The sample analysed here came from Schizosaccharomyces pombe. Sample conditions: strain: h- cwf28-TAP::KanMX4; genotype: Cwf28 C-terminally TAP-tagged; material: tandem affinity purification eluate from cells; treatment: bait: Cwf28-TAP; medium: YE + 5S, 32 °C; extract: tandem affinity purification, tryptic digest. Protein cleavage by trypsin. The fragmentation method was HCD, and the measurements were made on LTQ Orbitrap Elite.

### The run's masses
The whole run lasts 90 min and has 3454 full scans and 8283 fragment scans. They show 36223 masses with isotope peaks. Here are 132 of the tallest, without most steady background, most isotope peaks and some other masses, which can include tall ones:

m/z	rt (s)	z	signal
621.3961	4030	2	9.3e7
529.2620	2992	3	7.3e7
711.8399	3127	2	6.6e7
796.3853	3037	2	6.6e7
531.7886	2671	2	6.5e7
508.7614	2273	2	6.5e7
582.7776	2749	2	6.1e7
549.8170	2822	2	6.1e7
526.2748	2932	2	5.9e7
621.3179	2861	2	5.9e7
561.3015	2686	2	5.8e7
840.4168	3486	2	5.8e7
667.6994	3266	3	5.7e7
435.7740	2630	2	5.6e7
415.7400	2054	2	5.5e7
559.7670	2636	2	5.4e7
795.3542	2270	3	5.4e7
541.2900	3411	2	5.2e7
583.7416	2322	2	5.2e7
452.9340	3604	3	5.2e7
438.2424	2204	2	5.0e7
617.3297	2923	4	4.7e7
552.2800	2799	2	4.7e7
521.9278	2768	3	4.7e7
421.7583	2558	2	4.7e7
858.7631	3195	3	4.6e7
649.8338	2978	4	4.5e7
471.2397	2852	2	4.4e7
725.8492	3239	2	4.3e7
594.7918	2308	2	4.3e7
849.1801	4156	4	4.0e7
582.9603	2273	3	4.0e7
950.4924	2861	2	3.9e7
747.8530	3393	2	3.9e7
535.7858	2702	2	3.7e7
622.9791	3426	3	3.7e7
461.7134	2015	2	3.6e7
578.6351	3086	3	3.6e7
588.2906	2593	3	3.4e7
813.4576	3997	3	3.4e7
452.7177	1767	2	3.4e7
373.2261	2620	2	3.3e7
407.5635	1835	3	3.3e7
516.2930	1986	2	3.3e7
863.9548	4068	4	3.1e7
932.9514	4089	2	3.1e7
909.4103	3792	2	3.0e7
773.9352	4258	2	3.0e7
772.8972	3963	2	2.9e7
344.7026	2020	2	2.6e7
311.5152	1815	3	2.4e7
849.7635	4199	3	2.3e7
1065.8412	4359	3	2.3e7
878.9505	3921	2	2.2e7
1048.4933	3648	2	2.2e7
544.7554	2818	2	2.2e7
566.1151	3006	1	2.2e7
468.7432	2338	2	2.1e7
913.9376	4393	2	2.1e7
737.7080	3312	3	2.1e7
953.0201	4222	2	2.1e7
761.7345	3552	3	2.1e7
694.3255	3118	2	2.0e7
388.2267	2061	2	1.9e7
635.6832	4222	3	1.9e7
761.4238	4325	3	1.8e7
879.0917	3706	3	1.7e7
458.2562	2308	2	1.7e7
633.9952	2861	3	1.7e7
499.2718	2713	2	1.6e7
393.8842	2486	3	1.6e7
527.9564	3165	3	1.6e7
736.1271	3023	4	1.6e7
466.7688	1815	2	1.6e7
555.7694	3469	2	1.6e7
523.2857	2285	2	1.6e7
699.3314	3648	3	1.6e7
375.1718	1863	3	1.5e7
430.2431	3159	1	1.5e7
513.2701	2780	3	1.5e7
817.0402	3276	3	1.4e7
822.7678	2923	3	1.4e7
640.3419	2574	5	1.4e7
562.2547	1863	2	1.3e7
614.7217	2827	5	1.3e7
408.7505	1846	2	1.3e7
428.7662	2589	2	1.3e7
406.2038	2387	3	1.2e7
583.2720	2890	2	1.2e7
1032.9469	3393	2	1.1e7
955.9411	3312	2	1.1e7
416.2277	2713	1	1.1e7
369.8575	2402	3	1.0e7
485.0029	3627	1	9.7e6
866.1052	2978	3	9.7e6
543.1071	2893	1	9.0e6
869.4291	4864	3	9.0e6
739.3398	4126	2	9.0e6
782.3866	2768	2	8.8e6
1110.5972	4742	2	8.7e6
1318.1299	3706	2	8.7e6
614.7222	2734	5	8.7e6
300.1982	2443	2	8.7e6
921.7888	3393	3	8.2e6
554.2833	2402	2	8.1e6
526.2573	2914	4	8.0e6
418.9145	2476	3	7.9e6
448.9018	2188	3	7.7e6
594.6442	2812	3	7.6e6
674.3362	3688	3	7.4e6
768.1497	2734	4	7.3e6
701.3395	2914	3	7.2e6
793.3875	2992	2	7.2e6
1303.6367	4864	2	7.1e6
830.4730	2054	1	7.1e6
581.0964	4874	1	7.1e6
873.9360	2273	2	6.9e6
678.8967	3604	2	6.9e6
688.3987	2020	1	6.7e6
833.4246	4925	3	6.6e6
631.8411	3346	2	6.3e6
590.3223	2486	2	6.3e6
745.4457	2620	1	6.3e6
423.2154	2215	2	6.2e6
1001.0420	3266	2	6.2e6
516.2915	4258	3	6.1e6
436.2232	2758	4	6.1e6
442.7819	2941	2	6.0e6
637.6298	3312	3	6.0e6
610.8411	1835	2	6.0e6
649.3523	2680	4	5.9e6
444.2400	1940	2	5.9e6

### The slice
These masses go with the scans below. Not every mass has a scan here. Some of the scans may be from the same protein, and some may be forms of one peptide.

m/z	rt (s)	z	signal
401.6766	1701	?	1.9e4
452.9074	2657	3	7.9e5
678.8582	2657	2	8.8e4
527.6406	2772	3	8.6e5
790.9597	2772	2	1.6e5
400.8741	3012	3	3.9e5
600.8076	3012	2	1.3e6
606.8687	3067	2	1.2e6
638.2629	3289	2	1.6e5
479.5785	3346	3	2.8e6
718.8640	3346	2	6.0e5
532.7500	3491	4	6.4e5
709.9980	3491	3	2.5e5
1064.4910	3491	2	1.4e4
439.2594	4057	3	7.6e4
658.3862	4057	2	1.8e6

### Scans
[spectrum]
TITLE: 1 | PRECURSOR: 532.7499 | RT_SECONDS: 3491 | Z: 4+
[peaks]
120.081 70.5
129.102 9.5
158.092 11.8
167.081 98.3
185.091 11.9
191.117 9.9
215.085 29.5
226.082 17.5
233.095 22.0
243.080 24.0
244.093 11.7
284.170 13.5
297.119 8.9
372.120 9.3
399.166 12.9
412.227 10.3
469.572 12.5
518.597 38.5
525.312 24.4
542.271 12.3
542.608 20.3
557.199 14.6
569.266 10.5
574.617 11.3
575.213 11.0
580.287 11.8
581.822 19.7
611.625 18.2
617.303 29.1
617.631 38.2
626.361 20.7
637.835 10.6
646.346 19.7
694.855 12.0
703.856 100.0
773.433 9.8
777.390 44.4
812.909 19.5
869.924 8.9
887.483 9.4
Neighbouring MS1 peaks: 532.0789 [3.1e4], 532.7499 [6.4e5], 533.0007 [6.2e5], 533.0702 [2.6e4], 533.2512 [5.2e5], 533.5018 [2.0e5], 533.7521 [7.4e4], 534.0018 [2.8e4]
Fragment matches: {"703.856": "y11++", "120.081": "immonium F", "777.390": "y12++", "518.597": "y12+++", "525.312": "y4", "243.080": "b2-H2O", "233.095": "a2", "626.361": "y5", "542.608": "y13+++ 13C", "646.346": "y10++", "581.822": "y9++", "812.909": "y13++", "226.082": "int(EN-H2O)", "557.199": "b5-H2O", "284.170": "y2", "469.572": "y11+++", "542.271": "y13+++", "694.855": "y11-H2O++", "580.287": "y14+++", "244.093": "int(EN)", "575.213": "b5", "637.835": "y10-NH3++", "412.227": "y3", "773.433": "y6", "129.102": "y1-H2O", "887.483": "y7", "372.120": "b3-H2O", "869.924": "y14++"}
Top candidate: EMENAFDEFKNFTIQHK (high)

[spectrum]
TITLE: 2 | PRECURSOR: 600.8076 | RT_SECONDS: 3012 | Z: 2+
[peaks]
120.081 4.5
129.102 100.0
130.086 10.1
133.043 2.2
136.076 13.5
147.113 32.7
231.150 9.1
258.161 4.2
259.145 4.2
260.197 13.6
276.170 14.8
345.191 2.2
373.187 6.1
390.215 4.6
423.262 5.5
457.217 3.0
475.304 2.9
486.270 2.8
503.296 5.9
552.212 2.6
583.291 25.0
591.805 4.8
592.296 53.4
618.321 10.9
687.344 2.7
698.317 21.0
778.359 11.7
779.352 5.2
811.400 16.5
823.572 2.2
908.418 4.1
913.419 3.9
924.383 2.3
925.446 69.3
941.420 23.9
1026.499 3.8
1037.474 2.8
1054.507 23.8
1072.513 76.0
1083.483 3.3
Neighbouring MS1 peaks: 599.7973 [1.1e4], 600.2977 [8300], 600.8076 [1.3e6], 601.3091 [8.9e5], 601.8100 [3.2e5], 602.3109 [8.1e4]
Fragment matches: {"129.102": "y1-H2O", "1072.513": "y8", "925.446": "y7", "592.296": "precursor-NH3++", "147.113": "y1", "583.291": "y4", "941.420": "b7", "1054.507": "b8", "698.317": "y5", "811.400": "y6", "276.170": "b2", "260.197": "y2", "136.076": "immonium Y", "778.359": "b6", "618.321": "b5", "130.086": "y1-NH3", "373.187": "b3-NH3", "503.296": "b4", "423.262": "y3", "591.805": "precursor-H2O++", "390.215": "b3", "120.081": "immonium F", "259.145": "b2-NH3", "258.161": "b2-H2O", "908.418": "y7-NH3", "913.419": "a7", "475.304": "a4", "1037.474": "b8-NH3", "486.270": "b4-NH3", "552.212": "int(IDC(cam)Y)", "924.383": "b7-NH3", "133.043": "immonium C(cam)"}
Top candidate: KFNIDC(cam)YLK (high)

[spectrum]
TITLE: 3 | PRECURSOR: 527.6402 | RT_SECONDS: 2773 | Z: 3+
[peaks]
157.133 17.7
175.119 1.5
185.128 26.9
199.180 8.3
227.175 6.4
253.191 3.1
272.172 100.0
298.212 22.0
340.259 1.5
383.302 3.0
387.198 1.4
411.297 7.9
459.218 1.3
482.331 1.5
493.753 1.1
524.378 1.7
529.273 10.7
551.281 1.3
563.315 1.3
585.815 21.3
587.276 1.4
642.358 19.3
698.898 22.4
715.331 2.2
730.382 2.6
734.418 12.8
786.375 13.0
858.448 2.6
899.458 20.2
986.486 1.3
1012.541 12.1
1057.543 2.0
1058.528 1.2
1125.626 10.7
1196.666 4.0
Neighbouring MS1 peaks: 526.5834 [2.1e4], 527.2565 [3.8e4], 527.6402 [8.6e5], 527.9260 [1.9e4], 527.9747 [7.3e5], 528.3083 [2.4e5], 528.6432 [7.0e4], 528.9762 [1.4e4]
Fragment matches: {"272.172": "y2", "185.128": "b2", "698.898": "y12++", "298.212": "b3", "585.815": "y10++", "642.358": "y11++", "157.133": "a2", "734.418": "y13++", "529.273": "y9++", "199.180": "int(LL-CO)", "411.297": "b4", "227.175": "int(LL)", "383.302": "a4", "858.448": "y7", "730.382": "y6", "1057.543": "y9", "524.378": "b5", "175.119": "y1", "340.259": "int(LLI)", "387.198": "y3", "459.218": "int(SQKD)", "493.753": "y8++"}
Top candidate: LALLIAQQSQKDPR (high)

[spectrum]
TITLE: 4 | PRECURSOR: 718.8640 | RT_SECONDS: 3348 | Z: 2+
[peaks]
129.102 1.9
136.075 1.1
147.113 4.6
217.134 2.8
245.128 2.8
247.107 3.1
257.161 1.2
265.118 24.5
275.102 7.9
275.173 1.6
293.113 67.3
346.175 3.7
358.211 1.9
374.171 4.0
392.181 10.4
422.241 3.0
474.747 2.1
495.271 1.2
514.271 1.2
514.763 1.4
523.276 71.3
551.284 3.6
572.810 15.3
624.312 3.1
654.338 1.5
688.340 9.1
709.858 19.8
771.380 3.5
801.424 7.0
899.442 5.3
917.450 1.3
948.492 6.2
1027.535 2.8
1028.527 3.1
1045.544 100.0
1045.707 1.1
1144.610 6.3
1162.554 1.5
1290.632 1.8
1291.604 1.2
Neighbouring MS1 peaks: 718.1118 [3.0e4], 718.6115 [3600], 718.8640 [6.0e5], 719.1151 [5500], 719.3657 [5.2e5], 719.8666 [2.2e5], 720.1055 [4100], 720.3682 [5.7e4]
Fragment matches: {"1045.544": "y8", "523.276": "y8++", "293.113": "b2", "265.118": "a2", "709.858": "precursor-H2O++", "572.810": "y9++", "392.181": "b3", "688.340": "y5", "275.102": "b2-H2O", "801.424": "y6", "1144.610": "y9", "948.492": "y7", "147.113": "y1", "374.171": "b3-H2O", "551.284": "y4", "771.380": "int(PFLHEF)", "624.312": "int(PFLHE)", "1028.527": "y8-NH3", "422.241": "y3", "217.134": "int(PF-CO)", "245.128": "int(PF)", "1027.535": "y8-H2O", "474.747": "y7++", "129.102": "y1-H2O", "358.211": "int(PFL)", "275.173": "y2", "1162.554": "b9", "654.338": "y10++", "514.763": "y8-NH3++", "514.271": "y8-H2O++", "257.161": "y2-H2O", "495.271": "int(PFLH)", "136.075": "immonium Y"}
Top candidate: EYVPFLHEFQK (high)

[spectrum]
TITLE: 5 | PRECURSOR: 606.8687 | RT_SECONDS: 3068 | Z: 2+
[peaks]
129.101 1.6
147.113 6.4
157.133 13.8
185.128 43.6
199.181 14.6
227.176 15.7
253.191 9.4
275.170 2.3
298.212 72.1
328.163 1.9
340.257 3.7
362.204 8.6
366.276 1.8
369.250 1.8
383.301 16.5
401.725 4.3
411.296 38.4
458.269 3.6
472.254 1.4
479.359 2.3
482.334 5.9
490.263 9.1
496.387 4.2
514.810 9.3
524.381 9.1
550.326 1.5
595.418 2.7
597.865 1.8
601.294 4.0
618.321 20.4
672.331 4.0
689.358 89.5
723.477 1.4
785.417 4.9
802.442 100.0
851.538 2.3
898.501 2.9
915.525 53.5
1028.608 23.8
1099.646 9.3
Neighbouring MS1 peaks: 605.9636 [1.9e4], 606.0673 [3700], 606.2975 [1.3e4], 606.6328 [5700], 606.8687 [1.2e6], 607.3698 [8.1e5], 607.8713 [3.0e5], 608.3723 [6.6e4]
Compared with scan 3, the neutral mass is about 368.18 Da lighter. Recurring here: scan 3's b2, b3, b4 and b5. Moved by the same mass, divided by the ion's charge: that scan's y6 to 362.204 (y3 here), y7 to 490.263 (y4 here), y9 to 689.358 (y6 here), y10++ to 401.725 (y7++ here), y11++ to 458.269 (y8++ here).
Fragment matches: {"802.442": "y7", "689.358": "y6", "298.212": "b3", "915.525": "y8", "185.128": "b2", "411.296": "b4", "1028.608": "y9", "618.321": "y5", "383.301": "a4", "227.176": "int(LL)", "199.181": "int(LL-CO)", "157.133": "a2", "514.810": "y9++", "1099.646": "y10", "490.263": "y4", "524.381": "b5", "362.204": "y3", "147.113": "y1", "785.417": "y7-NH3", "401.725": "y7++", "496.387": "a5", "601.294": "y5-NH3", "672.331": "y6-NH3", "340.257": "int(LLI)", "458.269": "y8++", "898.501": "y8-NH3", "595.418": "b6", "851.538": "b8", "275.170": "y2", "328.163": "int(AQQ)", "597.865": "precursor-H2O++", "129.101": "y1-H2O", "550.326": "y10++", "472.254": "y4-H2O", "723.477": "b7"}
Top candidate: LALLIAQQSQK (high)

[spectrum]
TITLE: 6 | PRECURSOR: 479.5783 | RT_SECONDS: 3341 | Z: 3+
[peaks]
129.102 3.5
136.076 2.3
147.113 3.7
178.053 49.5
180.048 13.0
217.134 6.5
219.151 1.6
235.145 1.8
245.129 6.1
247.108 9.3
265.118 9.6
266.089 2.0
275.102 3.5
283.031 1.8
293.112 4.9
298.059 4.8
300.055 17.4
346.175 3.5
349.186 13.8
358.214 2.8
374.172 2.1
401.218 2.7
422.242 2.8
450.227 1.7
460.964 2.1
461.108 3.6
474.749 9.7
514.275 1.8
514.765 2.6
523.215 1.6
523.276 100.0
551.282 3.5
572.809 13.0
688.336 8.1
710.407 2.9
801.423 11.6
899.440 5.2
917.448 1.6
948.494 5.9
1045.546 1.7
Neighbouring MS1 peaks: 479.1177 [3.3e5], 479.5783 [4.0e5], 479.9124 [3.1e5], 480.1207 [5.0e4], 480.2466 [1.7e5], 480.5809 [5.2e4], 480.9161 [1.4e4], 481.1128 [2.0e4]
Same neutral mass as scan 4, in a different charge state and at about the same time. The peaks in common include that scan's y4, y5, y6, y7, y7++, y8, y8++ and y9++.
Fragment matches: {"523.276": "y8++", "349.186": "y8+++", "572.809": "y9++", "801.423": "y6", "474.749": "y7++", "265.118": "a2", "688.336": "y5", "217.134": "int(PF-CO)", "245.129": "int(PF)", "948.494": "y7", "293.112": "b2", "147.113": "y1", "275.102": "b2-H2O", "551.282": "y4", "129.102": "y1-H2O", "422.242": "y3", "358.214": "int(PFL)", "401.218": "y6++", "514.765": "y8-NH3++", "136.076": "immonium Y", "374.172": "b3-H2O", "514.275": "y8-H2O++", "1045.546": "y8"}
Top candidate: EYVPFLHEFQK (high)

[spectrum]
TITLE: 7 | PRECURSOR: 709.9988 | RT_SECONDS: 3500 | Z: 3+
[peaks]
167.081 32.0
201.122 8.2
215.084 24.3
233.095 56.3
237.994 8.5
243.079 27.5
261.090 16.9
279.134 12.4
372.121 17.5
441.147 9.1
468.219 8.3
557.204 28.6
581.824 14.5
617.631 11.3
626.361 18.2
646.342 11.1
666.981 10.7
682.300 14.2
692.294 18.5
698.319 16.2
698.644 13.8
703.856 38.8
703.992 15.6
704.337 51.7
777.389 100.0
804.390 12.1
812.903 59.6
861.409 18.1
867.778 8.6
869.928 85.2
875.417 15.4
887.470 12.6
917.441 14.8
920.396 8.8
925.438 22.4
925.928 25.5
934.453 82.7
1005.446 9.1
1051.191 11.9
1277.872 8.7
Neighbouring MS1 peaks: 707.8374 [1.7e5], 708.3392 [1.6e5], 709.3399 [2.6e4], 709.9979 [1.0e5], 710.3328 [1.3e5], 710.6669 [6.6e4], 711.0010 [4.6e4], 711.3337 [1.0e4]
The same neutral mass as scan 1, in a different charge state and at about the same time. The peaks in common include that scan's y5, y7, y9++, y10++, y11++, y12++, y13++ and y14++.
Fragment matches: {"777.389": "y12++", "869.928": "y14++", "934.453": "y15++", "812.903": "y13++", "233.095": "a2", "703.856": "y11++", "557.204": "b5-H2O", "243.079": "b2-H2O", "925.438": "y15-H2O++", "626.361": "y5", "861.409": "y14-NH3++", "372.121": "b3-H2O", "261.090": "b2", "703.992": "precursor-H2O+++", "581.824": "y9++", "887.470": "y7", "804.390": "y13-NH3++", "646.342": "y10++", "666.981": "y16+++"}
Top candidate: EMENAFDEFKNFTIQHK (high)

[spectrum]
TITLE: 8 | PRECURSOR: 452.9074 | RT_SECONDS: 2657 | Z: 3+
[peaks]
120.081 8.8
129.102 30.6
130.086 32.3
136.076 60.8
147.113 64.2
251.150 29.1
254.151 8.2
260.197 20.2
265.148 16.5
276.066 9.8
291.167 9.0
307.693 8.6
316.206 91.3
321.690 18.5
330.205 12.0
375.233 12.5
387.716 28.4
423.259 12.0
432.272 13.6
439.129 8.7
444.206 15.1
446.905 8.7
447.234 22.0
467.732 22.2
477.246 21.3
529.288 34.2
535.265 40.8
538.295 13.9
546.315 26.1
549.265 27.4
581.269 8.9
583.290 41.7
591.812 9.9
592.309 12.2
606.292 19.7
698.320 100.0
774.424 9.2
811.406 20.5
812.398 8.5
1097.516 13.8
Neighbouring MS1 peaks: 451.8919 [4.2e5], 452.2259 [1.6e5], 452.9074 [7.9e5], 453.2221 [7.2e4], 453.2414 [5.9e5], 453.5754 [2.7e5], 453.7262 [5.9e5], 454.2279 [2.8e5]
Against scan 2, the neutral mass is about 156.10 Da heavier. Recurring here: scan 2's y1, y2, y3, y4, y5 and y6. Moved by the same mass: that scan's b2 to 432.272 (b3 here), b3 to 546.315 (b4 here), b5 to 774.424 (b6 here), b7 to 1097.516 (b8 here).
Fragment matches: {"698.320": "y5", "147.113": "y1", "136.076": "immonium Y", "583.290": "y4", "529.288": "b4-NH3", "130.086": "y1-NH3", "129.102": "y1-H2O", "387.716": "b6++", "549.265": "b8++", "546.315": "b4", "467.732": "b7++", "447.234": "precursor-NH3+++", "811.406": "y6", "260.197": "y2", "321.690": "b5-NH3++", "265.148": "b4-NH3++", "1097.516": "b8", "432.272": "b3", "423.259": "y3", "330.205": "b5++", "276.066": "int(DC(cam))", "774.424": "b6", "120.081": "immonium F", "439.129": "int(DC(cam)Y)", "446.905": "precursor-H2O+++"}
Top candidate: RKFNIDC(cam)YLK (high)

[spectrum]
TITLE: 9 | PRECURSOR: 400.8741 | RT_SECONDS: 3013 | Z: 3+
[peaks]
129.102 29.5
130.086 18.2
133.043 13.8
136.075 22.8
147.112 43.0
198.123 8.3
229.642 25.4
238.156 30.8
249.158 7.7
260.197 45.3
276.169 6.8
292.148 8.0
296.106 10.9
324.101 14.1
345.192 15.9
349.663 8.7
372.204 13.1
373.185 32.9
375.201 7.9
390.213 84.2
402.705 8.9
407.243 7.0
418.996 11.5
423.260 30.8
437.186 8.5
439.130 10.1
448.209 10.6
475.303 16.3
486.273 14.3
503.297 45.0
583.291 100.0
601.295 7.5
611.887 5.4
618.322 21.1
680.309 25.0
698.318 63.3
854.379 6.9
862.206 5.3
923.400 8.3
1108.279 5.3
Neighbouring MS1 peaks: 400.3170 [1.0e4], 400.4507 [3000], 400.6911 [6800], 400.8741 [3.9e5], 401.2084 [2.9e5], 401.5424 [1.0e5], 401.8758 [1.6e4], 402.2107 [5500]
The same neutral mass as scan 2, in a different charge state and at about the same time. Recurring here: scan 2's b3, b4, b5, y1, y2, y3, y4 and y5.
Fragment matches: {"583.291": "y4", "390.213": "b3", "698.318": "y5", "260.197": "y2", "503.297": "b4", "147.112": "y1", "373.185": "b3-NH3", "423.260": "y3", "129.102": "y1-H2O", "680.309": "y5-H2O", "136.075": "immonium Y", "618.322": "b5", "130.086": "y1-NH3", "475.303": "a4", "486.273": "b4-NH3", "324.101": "int(C(cam)Y)", "133.043": "immonium C(cam)", "372.204": "b3-H2O", "296.106": "int(C(cam)Y-CO)", "439.130": "int(DC(cam)Y)", "349.663": "y5++", "437.186": "int(C(cam)YL)", "923.400": "b7-H2O", "292.148": "y4++", "375.201": "int(FNI)", "601.295": "b5-NH3", "276.169": "b2"}
Top candidate: KFNIDC(cam)YLK (high)

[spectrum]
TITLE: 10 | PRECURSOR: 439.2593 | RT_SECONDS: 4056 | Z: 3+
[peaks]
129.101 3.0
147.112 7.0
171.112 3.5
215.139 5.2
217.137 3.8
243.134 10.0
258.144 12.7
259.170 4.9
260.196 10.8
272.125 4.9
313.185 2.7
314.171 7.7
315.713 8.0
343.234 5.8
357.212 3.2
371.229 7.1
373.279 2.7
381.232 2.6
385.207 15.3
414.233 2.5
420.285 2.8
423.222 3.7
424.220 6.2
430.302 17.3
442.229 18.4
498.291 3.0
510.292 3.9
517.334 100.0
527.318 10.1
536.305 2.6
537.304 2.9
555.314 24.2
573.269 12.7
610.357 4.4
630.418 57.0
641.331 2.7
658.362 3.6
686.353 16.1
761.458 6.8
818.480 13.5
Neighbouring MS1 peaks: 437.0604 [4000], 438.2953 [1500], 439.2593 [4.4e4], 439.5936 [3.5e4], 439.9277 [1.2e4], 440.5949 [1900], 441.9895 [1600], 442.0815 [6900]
Fragment matches: {"517.334": "y5", "630.418": "y6", "555.314": "b6", "430.302": "y4", "686.353": "b7", "385.207": "b4", "818.480": "y8", "258.144": "int(ISG)", "260.196": "y2", "527.318": "a6", "243.134": "b2", "315.713": "y6++", "314.171": "b3", "371.229": "int(ISGL)", "147.112": "y1", "761.458": "y7", "215.139": "a2", "259.170": "y5++", "272.125": "int(EAA)", "658.362": "a7", "171.112": "int(LG)", "357.212": "a4", "129.101": "y1-H2O", "498.291": "b5", "537.304": "b6-H2O", "313.185": "int(AALG)", "373.279": "y3", "381.232": "y7++"}
Top candidate: IEAALGMISGLIK (high)

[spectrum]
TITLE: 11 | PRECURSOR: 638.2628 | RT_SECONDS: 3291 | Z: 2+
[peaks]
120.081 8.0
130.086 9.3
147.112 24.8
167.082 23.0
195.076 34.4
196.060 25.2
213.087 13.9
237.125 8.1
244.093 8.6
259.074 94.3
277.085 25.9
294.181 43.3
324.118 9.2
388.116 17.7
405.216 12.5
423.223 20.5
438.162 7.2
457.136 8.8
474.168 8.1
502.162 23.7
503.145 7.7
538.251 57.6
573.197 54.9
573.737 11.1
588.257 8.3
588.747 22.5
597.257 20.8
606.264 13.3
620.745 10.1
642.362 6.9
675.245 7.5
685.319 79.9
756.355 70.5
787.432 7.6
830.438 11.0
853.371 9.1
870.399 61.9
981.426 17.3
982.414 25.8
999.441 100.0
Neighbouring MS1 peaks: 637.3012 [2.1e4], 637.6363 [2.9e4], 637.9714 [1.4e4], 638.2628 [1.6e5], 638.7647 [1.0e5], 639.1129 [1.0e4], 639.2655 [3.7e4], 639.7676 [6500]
Fragment matches: {"999.441": "y8", "259.074": "b2-H2O", "685.319": "y5", "756.355": "y6", "870.399": "y7", "538.251": "y4", "573.197": "b5-H2O", "294.181": "y2", "277.085": "b2", "982.414": "y8-NH3", "147.112": "y1", "502.162": "b4-H2O", "423.223": "y3", "388.116": "b3-H2O", "981.426": "y8-H2O", "213.087": "b2-CH4SO", "606.264": "precursor-CH4SO++", "405.216": "y3-H2O", "573.737": "y9++", "130.086": "y1-NH3", "853.371": "y7-NH3", "244.093": "int(EN)", "120.081": "immonium F", "503.145": "b4-NH3"}
Top candidate: EM(ox)ENAFDEFK (high)

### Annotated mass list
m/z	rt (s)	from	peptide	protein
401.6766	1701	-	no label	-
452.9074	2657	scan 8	RKFNIDC(cam)YLK	elp1
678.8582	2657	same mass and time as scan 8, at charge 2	RKFNIDC(cam)YLK	elp1
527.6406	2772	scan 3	LALLIAQQSQKDPR	elp1
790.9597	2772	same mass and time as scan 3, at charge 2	LALLIAQQSQKDPR	elp1
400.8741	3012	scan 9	KFNIDC(cam)YLK	elp1
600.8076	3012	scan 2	KFNIDC(cam)YLK	elp1
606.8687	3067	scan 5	LALLIAQQSQK	elp1
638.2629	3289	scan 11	EM(ox)ENAFDEFK	elp1
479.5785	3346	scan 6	EYVPFLHEFQK	elp1
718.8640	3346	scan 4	EYVPFLHEFQK	elp1
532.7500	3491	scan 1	EMENAFDEFKNFTIQHK	elp1
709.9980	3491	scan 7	EMENAFDEFKNFTIQHK	elp1
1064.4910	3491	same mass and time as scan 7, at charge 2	EMENAFDEFKNFTIQHK	elp1
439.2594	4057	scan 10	IEAALGMISGLIK	elp1
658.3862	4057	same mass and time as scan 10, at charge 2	IEAALGMISGLIK	elp1

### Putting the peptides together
- Scans 1, 2, 3, 4, 5, 6, 7, 8, 9, 10 and 11: 8 peptides of Elongator complex protein 1 (elp1, O59704). These scans cover residues 801-813, 847-871, 877-886 and 897-913 of its 1253 residues.